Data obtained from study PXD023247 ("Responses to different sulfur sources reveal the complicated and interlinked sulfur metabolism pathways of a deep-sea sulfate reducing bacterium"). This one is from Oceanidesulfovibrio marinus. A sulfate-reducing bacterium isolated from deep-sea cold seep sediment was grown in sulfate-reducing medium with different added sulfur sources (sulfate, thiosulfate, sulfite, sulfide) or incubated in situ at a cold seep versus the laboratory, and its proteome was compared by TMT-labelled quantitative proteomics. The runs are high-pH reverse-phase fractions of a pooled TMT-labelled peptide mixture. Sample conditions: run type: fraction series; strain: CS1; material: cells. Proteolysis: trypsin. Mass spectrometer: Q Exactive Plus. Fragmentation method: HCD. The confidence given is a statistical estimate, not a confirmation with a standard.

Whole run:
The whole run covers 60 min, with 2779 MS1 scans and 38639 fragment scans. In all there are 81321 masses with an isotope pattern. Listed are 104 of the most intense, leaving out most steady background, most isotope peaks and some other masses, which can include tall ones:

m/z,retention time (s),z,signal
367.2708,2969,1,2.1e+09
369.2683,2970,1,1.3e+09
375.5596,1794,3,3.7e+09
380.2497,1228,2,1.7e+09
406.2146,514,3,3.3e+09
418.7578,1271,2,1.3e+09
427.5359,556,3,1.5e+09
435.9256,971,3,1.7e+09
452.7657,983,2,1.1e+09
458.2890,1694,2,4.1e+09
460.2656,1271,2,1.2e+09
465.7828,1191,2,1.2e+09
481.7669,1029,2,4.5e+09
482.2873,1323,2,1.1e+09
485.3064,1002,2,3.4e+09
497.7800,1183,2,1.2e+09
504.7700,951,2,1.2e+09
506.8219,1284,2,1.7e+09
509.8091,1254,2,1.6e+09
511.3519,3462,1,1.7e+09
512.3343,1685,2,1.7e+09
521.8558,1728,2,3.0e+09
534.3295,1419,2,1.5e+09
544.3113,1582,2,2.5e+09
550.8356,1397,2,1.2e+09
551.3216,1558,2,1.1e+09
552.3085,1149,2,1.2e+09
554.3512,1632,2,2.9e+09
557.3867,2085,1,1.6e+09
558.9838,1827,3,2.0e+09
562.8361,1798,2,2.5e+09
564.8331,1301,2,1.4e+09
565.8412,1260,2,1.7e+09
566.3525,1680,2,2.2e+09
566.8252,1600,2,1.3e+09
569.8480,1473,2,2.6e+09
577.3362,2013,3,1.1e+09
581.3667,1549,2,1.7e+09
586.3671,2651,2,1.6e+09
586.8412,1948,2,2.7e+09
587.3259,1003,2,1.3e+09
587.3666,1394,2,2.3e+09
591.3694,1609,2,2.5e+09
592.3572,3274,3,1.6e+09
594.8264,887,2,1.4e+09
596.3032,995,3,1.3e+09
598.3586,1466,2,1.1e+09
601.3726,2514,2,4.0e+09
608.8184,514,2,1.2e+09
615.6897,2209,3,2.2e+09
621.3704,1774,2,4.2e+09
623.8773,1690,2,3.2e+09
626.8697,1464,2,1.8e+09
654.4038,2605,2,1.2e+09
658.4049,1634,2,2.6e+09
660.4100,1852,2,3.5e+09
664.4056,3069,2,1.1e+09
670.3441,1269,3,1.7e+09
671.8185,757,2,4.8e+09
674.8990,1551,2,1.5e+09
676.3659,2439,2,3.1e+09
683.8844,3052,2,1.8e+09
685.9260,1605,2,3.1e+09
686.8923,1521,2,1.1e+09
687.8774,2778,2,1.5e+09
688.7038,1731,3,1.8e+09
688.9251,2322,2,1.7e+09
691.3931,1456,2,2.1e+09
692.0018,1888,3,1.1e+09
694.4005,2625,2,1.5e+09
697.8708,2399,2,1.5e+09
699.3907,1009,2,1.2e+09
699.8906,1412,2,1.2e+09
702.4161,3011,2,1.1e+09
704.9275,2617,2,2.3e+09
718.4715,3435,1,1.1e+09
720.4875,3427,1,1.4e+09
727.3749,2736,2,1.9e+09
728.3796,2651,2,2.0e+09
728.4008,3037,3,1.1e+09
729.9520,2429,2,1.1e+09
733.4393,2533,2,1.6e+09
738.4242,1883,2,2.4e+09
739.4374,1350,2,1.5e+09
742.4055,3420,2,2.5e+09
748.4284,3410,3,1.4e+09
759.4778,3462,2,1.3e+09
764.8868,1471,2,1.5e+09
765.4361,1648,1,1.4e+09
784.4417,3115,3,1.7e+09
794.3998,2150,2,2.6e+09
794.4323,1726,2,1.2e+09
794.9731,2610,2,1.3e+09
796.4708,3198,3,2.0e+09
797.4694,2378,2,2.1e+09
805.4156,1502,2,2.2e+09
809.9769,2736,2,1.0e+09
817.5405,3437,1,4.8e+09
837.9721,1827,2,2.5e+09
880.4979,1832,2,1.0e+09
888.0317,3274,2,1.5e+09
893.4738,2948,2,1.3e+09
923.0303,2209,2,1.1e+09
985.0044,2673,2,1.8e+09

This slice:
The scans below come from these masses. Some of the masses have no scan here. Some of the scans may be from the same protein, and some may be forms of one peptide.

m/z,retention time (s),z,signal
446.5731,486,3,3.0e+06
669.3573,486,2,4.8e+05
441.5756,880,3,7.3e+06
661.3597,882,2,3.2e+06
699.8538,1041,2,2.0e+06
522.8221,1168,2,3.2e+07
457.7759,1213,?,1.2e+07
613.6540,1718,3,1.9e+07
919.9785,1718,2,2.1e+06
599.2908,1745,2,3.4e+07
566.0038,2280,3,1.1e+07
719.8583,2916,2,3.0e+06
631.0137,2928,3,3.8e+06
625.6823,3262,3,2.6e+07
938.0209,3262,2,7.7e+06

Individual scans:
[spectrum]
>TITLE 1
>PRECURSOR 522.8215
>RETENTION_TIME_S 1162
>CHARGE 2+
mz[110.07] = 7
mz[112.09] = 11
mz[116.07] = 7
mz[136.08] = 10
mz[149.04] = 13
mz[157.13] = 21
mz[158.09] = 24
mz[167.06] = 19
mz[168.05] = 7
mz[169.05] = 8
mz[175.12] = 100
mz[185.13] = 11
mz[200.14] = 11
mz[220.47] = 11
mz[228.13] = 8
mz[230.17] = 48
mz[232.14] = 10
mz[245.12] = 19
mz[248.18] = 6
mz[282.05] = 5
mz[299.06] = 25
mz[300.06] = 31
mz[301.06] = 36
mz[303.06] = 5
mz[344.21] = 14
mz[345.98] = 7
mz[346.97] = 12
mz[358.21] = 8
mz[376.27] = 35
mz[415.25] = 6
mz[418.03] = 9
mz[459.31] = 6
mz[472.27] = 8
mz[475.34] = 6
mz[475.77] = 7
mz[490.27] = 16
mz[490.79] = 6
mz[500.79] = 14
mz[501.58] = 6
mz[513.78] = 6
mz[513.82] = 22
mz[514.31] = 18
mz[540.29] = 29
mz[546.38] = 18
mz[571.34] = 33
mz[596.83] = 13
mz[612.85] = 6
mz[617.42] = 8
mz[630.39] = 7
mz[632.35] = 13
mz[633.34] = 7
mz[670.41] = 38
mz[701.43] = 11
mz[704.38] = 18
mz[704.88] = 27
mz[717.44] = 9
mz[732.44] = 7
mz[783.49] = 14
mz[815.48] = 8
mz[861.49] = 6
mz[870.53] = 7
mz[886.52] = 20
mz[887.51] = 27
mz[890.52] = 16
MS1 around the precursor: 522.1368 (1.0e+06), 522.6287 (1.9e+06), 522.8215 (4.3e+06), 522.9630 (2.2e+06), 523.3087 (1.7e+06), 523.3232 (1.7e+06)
Best hit: [TMT6plex]-NAGVVLSR
Match probability: 99%
Protein: Phosphoenolpyruvate synthase (DQK91_21265, A0A6P1ZC08)
Marked peaks:
ion	m/z
y1	175.12
y6	630.39
y7	701.43
b1	344.21
b2	415.25
b3	472.27
b4	571.34
b5	670.41
b6	783.49
b7	870.53
y1-NH3	158.09
y2-NH3	245.12
y3-NH3	358.21
prec-H2O++	513.82
internal AGV	228.13
immonium R-NH3	112.09
intact tag	230.17

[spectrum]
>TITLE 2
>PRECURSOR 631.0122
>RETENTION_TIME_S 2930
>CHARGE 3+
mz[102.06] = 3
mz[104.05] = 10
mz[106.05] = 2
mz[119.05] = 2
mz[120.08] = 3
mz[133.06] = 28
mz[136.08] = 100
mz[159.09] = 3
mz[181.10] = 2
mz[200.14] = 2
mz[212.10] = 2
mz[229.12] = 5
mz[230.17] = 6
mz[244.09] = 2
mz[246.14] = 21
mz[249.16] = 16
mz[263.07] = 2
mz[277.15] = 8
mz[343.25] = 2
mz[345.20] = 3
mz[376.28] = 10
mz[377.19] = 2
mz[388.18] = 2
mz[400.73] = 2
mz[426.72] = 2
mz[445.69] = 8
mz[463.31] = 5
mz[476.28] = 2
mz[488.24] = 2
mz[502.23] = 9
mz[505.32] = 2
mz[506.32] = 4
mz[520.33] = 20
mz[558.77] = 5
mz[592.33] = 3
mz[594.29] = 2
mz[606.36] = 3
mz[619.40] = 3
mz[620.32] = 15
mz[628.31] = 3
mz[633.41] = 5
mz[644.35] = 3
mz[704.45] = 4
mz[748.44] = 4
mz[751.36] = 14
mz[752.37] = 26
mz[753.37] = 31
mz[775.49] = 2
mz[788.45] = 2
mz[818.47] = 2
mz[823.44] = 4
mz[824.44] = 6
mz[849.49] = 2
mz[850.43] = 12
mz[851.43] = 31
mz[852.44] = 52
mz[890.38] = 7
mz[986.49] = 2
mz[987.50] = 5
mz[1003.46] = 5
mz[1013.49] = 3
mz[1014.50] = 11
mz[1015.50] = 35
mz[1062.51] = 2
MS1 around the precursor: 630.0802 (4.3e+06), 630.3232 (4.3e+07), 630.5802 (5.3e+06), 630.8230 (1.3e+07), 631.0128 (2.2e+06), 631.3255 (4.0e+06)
Best hit: [TMT6plex]-DPGEM[Oxidation]DLLAALGSK[TMT6plex]
Match probability: 90%
Protein: Protein-disulfide reductase (DQK91_11705, A0A6P1ZIP4)
Marked peaks:
ion	m/z
y1	376.28
y2	463.31
y3	520.33
y4	633.41
y5	704.45
y6	775.49
b1	345.20
b4	628.31
b6	890.38
b7	1003.46
immonium E	102.06
immonium M	104.05
intact tag	230.17
Apparently also in the isolation window: [TMT6plex]-LYLETMENIYSNPNTEK[TMT6plex]/4 at m/z 630.08, with y2 505.32, b2 506.32, y3 606.36, b3 619.40, b4 748.44, b5 849.49

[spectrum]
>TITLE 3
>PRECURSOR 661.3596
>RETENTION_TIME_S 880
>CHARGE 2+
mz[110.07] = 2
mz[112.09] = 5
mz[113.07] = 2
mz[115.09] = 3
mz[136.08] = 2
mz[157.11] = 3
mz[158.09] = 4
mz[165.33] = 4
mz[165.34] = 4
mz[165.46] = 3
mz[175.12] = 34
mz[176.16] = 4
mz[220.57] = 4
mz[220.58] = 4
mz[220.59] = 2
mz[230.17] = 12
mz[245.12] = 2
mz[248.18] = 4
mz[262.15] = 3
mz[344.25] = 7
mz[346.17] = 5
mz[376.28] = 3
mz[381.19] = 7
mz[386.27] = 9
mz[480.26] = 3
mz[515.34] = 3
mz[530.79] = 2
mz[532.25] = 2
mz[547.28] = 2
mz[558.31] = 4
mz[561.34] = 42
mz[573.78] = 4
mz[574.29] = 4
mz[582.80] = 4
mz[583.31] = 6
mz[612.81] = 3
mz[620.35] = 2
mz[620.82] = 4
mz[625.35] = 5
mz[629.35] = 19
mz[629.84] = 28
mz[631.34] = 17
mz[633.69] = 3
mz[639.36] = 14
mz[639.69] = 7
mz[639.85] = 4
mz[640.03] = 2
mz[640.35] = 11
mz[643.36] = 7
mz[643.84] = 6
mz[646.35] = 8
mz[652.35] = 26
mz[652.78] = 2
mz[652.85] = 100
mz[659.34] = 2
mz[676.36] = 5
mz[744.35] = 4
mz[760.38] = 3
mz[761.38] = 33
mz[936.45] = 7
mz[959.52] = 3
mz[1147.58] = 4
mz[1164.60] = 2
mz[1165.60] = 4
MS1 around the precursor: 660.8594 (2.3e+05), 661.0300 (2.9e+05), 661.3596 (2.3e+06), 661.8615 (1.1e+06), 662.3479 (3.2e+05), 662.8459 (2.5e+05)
Best hit: [TMT6plex]-RMEDVVTSR
Match probability: 99%
Protein: Envelope stress response membrane protein PspC (DQK91_04005, A0A6P1ZJS9)
Marked peaks:
ion	m/z
y1	175.12
y2	262.15
y5	561.34
y6	676.36
y8	936.45
b1	386.27
b3	646.35
b4	761.38
b4++	381.19
b6	959.52
b6++	480.26
b7++	530.79
y1-H2O	157.11
y1-NH3	158.09
y2-NH3	245.12
y3-NH3	346.17
y6-NH3	659.34
b4-NH3	744.35
prec-H2O++	652.35
prec-NH3++	652.85
immonium R-NH3	112.09
intact tag	230.17

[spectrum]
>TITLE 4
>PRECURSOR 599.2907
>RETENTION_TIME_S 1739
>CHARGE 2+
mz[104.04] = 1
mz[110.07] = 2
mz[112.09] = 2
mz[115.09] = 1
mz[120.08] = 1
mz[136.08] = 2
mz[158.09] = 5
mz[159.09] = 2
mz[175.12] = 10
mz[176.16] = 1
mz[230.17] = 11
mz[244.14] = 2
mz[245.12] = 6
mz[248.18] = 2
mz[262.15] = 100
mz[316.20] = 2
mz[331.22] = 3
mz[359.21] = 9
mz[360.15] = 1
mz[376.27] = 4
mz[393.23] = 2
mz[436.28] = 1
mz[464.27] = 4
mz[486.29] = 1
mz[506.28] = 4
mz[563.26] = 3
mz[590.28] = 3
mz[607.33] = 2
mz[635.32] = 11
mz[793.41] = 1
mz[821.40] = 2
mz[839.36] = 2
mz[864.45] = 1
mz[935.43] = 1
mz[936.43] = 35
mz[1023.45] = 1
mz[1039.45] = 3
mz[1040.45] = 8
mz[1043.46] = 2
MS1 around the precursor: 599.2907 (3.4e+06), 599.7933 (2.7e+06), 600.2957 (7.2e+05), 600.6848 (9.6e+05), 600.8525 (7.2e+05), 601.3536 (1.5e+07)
Best hit: [TMT6plex]-EFEWDSR
Match probability: 99%
Protein: Envelope stress response membrane protein PspC (DQK91_04005, A0A6P1ZJS9)
Marked peaks:
ion	m/z
y1	175.12
y2	262.15
y4	563.26
y6	839.36
b1	359.21
b2	506.28
b3	635.32
b4	821.40
b5	936.43
b6	1023.45
y1-NH3	158.09
y2-H2O	244.14
y2-NH3	245.12
y3-NH3	360.15
a1	331.22
a3	607.33
a4	793.41
prec-H2O++	590.28
immonium R-NH3	112.09
immonium F	120.08
immonium W	159.09
intact tag	230.17

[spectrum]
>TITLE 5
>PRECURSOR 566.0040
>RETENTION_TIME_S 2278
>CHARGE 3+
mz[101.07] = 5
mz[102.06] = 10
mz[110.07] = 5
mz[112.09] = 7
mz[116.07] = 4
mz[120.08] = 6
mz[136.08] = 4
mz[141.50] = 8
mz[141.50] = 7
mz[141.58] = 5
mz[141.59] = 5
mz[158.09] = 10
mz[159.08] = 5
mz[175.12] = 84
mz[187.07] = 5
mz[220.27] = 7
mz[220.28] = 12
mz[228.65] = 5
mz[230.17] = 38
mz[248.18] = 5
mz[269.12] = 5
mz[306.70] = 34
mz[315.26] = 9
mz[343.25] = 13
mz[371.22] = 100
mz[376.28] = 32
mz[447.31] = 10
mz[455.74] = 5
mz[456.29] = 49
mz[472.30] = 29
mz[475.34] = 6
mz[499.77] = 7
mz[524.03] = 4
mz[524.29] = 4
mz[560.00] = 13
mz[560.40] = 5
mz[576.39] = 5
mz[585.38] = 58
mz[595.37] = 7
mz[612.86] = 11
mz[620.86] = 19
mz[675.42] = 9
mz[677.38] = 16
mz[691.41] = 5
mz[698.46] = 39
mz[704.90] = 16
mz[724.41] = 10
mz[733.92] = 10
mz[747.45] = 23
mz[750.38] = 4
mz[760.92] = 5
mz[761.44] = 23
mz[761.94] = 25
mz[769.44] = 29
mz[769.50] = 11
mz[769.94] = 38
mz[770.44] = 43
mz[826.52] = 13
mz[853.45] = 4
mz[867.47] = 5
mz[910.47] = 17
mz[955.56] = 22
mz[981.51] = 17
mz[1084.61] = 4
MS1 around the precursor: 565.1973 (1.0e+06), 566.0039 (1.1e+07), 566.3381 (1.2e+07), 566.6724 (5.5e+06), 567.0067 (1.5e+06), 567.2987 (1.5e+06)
Best hit: [TMT6plex]-IELLAGEERPALR
Match probability: 99%
Protein: Phosphoenolpyruvate synthase (DQK91_21265, A0A6P1ZC08)
Marked peaks:
ion	m/z
y1	175.12
y4	456.29
y4++	228.65
y5++	306.70
y6++	371.22
y9++	499.77
y11++	612.86
y12++	677.38
b1	343.25
b2	472.30
b3	585.38
b4	698.46
b5	769.50
b6	826.52
b7	955.56
b8	1084.61
b9++	620.86
b11++	704.90
b12++	761.44
y1-NH3	158.09
y5-NH3	595.37
y6-NH3	724.41
y7-NH3	853.45
y8-NH3	910.47
y8-NH3++	455.74
y9-NH3	981.51
a1	315.26
prec-H2O+++	560.00
internal GE-CO	159.08
internal GE	187.07
immonium E	102.06
immonium R-NH3	112.09
intact tag	230.17
b12++ M+1	761.94

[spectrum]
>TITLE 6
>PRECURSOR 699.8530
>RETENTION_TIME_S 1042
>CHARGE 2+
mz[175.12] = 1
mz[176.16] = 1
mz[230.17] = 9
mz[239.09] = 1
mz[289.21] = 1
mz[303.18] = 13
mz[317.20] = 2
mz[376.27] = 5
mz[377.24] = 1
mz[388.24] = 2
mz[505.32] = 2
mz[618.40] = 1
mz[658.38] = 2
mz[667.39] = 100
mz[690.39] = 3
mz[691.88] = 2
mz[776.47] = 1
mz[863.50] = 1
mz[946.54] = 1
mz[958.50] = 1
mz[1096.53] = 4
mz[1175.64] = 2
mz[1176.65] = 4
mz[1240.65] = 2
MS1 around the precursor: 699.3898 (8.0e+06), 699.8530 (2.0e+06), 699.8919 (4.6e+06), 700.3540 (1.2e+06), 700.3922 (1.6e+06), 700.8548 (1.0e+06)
Best hit: [TMT6plex]-FQGGGAAYDQR
Match probability: 90%
Protein: Phosphoenolpyruvate synthase (DQK91_21265, A0A6P1ZC08)
Marked peaks:
ion	m/z
y1	175.12
y2	303.18
b1	377.24
b9	1096.53
intact tag	230.17

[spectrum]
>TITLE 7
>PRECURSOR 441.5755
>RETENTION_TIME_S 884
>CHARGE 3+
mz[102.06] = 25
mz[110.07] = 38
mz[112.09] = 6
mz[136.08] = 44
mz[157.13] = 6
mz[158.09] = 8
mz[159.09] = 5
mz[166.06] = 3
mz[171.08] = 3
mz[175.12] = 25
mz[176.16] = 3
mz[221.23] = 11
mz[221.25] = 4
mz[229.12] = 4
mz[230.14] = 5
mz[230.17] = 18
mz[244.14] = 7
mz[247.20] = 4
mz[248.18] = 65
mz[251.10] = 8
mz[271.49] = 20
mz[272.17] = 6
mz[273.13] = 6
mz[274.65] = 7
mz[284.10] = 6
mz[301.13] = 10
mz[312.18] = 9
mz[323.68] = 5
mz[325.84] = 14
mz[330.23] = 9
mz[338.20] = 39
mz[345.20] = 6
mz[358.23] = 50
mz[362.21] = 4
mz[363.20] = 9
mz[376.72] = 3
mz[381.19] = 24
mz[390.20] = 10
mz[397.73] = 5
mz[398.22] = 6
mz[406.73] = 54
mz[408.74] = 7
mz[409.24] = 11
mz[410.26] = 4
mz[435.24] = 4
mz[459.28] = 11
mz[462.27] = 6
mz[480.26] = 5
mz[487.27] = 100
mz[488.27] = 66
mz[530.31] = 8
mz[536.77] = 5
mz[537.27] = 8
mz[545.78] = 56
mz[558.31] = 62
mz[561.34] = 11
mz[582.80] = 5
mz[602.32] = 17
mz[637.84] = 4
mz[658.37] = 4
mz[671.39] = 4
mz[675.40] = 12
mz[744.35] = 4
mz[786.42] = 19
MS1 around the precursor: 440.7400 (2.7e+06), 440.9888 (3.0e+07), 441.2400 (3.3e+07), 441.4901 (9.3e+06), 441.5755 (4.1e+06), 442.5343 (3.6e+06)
Best hit: [TMT6plex]-RMEDVVTSR isolated at M+1
Match probability: 65%
Other possibilities: none of these (confidence 35%)
Protein: Envelope stress response membrane protein PspC (DQK91_04005, A0A6P1ZJS9), if the peptide is right
Marked peaks:
ion	m/z
y1	175.12
y3	363.20
y4	462.27
y5	561.34
b3++	323.68
b4++	381.19
b6++	480.26
y1-NH3	158.09
y2-H2O	244.14
b4-NH3	744.35
prec-H2O+++	435.24
immonium E	102.06
immonium R-NH3	112.09
intact tag	230.17

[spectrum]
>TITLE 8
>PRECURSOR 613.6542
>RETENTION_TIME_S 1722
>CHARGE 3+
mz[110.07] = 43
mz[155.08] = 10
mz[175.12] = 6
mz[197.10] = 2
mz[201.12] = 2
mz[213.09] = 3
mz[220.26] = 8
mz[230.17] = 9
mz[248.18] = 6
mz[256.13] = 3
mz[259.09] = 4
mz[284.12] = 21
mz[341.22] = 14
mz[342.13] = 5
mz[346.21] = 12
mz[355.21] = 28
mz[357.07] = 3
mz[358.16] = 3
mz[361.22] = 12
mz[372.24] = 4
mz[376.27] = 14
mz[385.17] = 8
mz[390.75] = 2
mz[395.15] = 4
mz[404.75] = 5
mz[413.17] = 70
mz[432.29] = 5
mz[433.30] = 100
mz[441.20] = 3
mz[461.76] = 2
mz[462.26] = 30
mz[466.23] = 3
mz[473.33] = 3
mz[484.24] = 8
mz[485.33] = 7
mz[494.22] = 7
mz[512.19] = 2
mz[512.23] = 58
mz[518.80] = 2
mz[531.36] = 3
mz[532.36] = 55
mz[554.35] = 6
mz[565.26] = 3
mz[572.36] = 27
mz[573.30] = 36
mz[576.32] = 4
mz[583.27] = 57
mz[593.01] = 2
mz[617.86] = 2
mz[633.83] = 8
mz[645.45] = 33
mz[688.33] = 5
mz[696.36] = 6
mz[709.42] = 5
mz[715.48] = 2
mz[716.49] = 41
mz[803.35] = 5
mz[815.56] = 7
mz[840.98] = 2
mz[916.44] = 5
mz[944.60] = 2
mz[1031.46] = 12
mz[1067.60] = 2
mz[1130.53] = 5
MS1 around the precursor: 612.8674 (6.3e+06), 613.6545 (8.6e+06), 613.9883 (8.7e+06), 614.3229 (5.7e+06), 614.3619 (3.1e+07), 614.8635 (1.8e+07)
Best hit: [TMT6plex]-AALSHVDLDDPDSVR
Match probability: 99%
Protein: Phosphoenolpyruvate synthase (DQK91_21265, A0A6P1ZC08)
Marked peaks:
ion	m/z
y1	175.12
y3	361.22
y5	573.30
y6	688.33
y7	803.35
y8	916.44
y9	1031.46
y10	1130.53
b2	372.24
b3	485.33
b4	572.36
b5	709.42
b5++	355.21
b6++	404.75
b7++	462.26
b8++	518.80
b9++	576.32
b10++	633.83
b4-H2O	554.35
b5-H2O++	346.21
internal LDDP	441.20
immonium H	110.07
intact tag	230.17

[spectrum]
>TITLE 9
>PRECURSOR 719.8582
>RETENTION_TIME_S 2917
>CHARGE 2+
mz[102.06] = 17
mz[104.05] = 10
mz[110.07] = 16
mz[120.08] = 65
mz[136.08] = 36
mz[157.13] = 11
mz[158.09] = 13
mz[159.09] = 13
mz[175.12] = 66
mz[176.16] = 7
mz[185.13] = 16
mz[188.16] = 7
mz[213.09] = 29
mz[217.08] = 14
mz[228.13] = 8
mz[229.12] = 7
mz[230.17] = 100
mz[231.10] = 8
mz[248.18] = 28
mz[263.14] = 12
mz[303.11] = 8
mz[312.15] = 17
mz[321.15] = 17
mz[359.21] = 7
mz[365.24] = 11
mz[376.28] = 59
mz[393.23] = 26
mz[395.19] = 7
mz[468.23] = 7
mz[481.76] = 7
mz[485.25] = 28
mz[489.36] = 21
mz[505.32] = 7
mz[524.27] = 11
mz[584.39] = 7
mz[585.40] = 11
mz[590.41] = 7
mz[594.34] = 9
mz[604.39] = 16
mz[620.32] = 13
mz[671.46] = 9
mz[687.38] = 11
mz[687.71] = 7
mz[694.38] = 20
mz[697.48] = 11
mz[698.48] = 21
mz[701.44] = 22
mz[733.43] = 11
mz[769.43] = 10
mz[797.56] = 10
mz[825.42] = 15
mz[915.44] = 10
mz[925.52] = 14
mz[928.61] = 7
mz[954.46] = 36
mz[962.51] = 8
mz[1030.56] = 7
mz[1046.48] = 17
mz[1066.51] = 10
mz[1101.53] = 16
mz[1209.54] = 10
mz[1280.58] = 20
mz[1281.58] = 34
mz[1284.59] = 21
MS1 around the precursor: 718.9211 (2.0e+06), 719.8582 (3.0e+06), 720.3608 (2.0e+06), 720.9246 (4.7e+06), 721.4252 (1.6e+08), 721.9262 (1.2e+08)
Best hit: [TMT6plex]-YMGLMEFYR
Match probability: 99%
Protein: Phosphoenolpyruvate synthase (DQK91_21265, A0A6P1ZC08)
Marked peaks:
ion	m/z
y1	175.12
y3	485.25
y7	915.44
y8	1046.48
b1	393.23
b2	524.27
b4	694.38
b5	825.42
b6	954.46
b7	1101.53
y1-NH3	158.09
y2-NH3	321.15
y3-NH3	468.23
a1	365.24
immonium E	102.06
immonium M	104.05
immonium F	120.08
immonium Y	136.08
intact tag	230.17

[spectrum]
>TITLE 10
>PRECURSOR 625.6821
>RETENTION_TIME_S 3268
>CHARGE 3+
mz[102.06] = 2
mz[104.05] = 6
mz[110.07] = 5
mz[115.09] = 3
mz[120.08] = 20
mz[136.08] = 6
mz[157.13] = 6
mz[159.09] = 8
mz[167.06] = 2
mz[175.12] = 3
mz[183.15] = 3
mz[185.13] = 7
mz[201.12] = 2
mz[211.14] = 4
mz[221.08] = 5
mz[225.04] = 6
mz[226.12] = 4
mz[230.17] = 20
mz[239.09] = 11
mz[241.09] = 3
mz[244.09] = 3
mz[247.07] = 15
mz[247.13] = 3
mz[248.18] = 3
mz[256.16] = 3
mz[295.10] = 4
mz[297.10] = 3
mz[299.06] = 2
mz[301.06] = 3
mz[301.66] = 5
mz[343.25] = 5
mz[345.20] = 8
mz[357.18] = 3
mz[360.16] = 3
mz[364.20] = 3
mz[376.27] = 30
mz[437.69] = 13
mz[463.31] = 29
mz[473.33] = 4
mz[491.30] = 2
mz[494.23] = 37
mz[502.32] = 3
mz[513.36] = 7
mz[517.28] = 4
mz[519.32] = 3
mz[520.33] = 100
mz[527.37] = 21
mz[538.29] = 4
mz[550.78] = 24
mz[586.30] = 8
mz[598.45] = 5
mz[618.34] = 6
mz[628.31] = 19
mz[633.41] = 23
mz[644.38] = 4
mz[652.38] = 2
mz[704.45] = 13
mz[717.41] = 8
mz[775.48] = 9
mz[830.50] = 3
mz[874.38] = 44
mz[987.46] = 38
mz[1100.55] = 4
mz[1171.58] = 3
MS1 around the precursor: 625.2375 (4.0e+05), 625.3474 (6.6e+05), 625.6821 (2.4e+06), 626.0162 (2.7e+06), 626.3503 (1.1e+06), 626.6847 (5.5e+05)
Relative to scan 2, this peptide measures about 15.99 Da lighter. The peaks in common include scan 2's b1, b4, y1, y2, y3, y4, y5 and y6. Shifted by that mass: scan 2's b6 to 874.38, b7 to 987.46.
Best hit: [TMT6plex]-DPGEMDLLAALGSK[TMT6plex]
Match probability: 99%
Protein: Protein-disulfide reductase (DQK91_11705, A0A6P1ZIP4)
Marked peaks:
ion	m/z
y1	376.27
y2	463.31
y3	520.33
y4	633.41
y5	704.45
y6	775.48
b1	345.20
b4	628.31
b6	874.38
b7	987.46
b8	1100.55
b9	1171.58
y3-H2O	502.32
internal LA-CO	157.13
internal LA	185.13
internal MD	247.07
internal LAA	256.16
internal MDL	360.16
immonium E	102.06
immonium M	104.05
intact tag	230.17

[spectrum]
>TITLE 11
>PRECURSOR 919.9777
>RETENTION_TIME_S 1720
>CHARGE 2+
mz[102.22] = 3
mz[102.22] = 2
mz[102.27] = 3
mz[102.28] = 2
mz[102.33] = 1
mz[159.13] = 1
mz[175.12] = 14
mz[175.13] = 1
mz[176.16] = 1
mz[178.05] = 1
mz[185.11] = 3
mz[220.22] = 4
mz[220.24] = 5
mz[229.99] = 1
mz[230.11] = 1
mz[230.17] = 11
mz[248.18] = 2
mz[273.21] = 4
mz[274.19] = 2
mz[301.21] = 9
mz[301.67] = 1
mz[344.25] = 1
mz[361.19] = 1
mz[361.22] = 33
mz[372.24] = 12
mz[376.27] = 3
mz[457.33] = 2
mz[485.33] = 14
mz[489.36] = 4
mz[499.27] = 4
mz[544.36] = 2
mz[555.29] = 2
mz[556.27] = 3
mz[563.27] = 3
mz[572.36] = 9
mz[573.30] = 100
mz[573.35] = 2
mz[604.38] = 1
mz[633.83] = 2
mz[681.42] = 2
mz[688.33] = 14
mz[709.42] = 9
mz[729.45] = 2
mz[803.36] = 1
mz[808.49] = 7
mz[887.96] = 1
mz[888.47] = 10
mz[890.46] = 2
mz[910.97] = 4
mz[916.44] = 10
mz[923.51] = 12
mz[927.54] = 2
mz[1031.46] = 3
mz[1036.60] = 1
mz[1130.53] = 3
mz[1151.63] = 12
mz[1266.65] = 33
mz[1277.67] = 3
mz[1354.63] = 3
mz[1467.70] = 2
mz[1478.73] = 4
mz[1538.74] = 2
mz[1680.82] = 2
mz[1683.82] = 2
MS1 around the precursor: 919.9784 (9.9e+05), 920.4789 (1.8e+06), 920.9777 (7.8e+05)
Same neutral mass as scan 8, in a different charge state and at about the same time. The peaks in common include that scan's y1, y3, y5, y6, y7, y8, y9 and y10.
Best hit: [TMT6plex]-AALSHVDLDDPDSVR
Match probability: 99%
Protein: Phosphoenolpyruvate synthase (DQK91_21265, A0A6P1ZC08)
Marked peaks:
ion	m/z
y1	175.12
y2	274.19
y3	361.22
y5	573.30
y6	688.33
y7	803.36
y8	916.44
y9	1031.46
y10	1130.53
y12	1354.63
y13	1467.70
y14	1538.74
b1	301.21
b2	372.24
b3	485.33
b4	572.36
b5	709.42
b6	808.49
b7	923.51
b8	1036.60
b9	1151.63
b10	1266.65
b10++	633.83
b12	1478.73
y5-H2O	555.29
y5-NH3	556.27
a1	273.21
a2	344.25
a3	457.33
a4	544.36
a5	681.42
prec-H2O++	910.97
intact tag	230.17

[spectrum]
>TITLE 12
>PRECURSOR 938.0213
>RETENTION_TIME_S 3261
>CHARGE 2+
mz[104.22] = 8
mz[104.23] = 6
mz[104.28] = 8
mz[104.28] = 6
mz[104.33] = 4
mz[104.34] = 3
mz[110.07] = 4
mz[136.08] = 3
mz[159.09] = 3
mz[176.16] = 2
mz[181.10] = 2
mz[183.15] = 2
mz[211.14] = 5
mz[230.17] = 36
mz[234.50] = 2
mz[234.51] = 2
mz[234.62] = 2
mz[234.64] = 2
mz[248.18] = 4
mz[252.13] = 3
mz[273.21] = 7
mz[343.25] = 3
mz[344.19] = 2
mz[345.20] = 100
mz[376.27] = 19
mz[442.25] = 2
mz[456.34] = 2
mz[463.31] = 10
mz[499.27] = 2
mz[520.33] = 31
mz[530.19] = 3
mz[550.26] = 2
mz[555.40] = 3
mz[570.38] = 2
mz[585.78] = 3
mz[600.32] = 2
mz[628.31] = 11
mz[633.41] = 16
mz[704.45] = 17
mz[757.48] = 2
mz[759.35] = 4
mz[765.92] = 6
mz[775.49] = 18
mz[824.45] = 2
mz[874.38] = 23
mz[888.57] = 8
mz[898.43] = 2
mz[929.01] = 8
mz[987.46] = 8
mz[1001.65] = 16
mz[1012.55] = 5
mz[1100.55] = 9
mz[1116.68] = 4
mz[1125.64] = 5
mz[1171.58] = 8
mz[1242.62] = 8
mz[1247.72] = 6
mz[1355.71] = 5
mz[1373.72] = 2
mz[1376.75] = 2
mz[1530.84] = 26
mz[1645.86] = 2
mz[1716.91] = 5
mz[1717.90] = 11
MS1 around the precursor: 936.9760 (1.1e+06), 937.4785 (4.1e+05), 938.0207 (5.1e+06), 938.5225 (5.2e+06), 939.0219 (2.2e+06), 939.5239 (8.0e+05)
The same neutral mass as scan 10, in a different charge state and at about the same time. The peaks in common include that scan's b8, b9, y1, y2, y3, y4, y5 and y6.
Best hit: [TMT6plex]-DPGEMDLLAALGSK[TMT6plex]
Match probability: 99%
Protein: Protein-disulfide reductase (DQK91_11705, A0A6P1ZIP4)
Marked peaks:
ion	m/z
y1	376.27
y2	463.31
y3	520.33
y4	633.41
y5	704.45
y6	775.49
y7	888.57
y8	1001.65
y9	1116.68
y10	1247.72
y13	1530.84
y13++	765.92
b1	345.20
b2	442.25
b3	499.27
b4	628.31
b5	759.35
b6	874.38
b7	987.46
b8	1100.55
b9	1171.58
b10	1242.62
b11	1355.71
a4	600.32
prec-H2O++	929.01
internal PGEMD	530.19
intact tag	230.17

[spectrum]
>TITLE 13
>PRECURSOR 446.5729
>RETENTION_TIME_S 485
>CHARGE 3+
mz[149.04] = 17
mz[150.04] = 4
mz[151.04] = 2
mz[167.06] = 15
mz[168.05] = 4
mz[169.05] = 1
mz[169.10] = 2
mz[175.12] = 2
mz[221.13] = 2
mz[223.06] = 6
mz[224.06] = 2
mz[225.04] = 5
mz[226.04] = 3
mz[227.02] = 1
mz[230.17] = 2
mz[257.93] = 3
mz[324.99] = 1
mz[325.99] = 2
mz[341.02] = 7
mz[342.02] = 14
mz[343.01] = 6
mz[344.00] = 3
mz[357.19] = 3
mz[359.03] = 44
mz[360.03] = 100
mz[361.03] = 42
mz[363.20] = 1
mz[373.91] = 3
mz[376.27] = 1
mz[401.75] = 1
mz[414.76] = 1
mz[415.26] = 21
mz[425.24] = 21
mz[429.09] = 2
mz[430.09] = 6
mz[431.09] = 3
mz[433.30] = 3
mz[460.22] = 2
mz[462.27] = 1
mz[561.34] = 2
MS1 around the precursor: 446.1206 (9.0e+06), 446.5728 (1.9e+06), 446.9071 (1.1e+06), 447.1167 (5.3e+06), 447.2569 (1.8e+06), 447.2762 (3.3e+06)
Best hit: [TMT6plex]-RM[Oxidation]EDVVTSR
Match probability: 90%
Protein: Envelope stress response membrane protein PspC (DQK91_04005, A0A6P1ZJS9)
Marked peaks:
ion	m/z
y1	175.12
y3	363.20
y4	462.27
y5	561.34
prec-CH4SO+++	425.24
intact tag	230.17

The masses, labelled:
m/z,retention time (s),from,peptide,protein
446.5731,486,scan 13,[TMT6plex]-RM[Oxidation]EDVVTSR,Envelope stress response membrane protein PspC (A0A6P1ZJS9)
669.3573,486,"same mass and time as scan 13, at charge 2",[TMT6plex]-RM[Oxidation]EDVVTSR,Envelope stress response membrane protein PspC (A0A6P1ZJS9)
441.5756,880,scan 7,[TMT6plex]-RMEDVVTSR isolated at M+1 (uncertain),"Envelope stress response membrane protein PspC (A0A6P1ZJS9), if the peptide is right"
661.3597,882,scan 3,[TMT6plex]-RMEDVVTSR,Envelope stress response membrane protein PspC (A0A6P1ZJS9)
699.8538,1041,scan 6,[TMT6plex]-FQGGGAAYDQR,Phosphoenolpyruvate synthase (A0A6P1ZC08)
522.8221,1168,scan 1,[TMT6plex]-NAGVVLSR,Phosphoenolpyruvate synthase (A0A6P1ZC08)
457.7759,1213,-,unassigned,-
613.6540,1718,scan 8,[TMT6plex]-AALSHVDLDDPDSVR,Phosphoenolpyruvate synthase (A0A6P1ZC08)
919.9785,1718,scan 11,[TMT6plex]-AALSHVDLDDPDSVR,Phosphoenolpyruvate synthase (A0A6P1ZC08)
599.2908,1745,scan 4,[TMT6plex]-EFEWDSR,Envelope stress response membrane protein PspC (A0A6P1ZJS9)
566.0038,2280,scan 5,[TMT6plex]-IELLAGEERPALR,Phosphoenolpyruvate synthase (A0A6P1ZC08)
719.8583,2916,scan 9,[TMT6plex]-YMGLMEFYR,Phosphoenolpyruvate synthase (A0A6P1ZC08)
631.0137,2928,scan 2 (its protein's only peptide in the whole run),[TMT6plex]-DPGEM[Oxidation]DLLAALGSK[TMT6plex],Protein-disulfide reductase (A0A6P1ZIP4) (rests on one peptide)
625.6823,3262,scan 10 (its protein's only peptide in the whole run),[TMT6plex]-DPGEMDLLAALGSK[TMT6plex],Protein-disulfide reductase (A0A6P1ZIP4) (rests on one peptide)
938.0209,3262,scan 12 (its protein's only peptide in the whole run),[TMT6plex]-DPGEMDLLAALGSK[TMT6plex],Protein-disulfide reductase (A0A6P1ZIP4) (rests on one peptide)

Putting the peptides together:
- Scans 1, 5, 6, 8, 9 and 11: 5 peptides of Phosphoenolpyruvate synthase (DQK91_21265, A0A6P1ZC08). These scans cover residues 86-94, 171-185, 307-314, 555-567 and 756-766 of its 843 residues.
- Scans 3, 4 and 13: 2 peptides of Envelope stress response membrane protein PspC (DQK91_04005, A0A6P1ZJS9). These scans cover residues 118-133 of its 142 residues. Scan 7 may belong here too.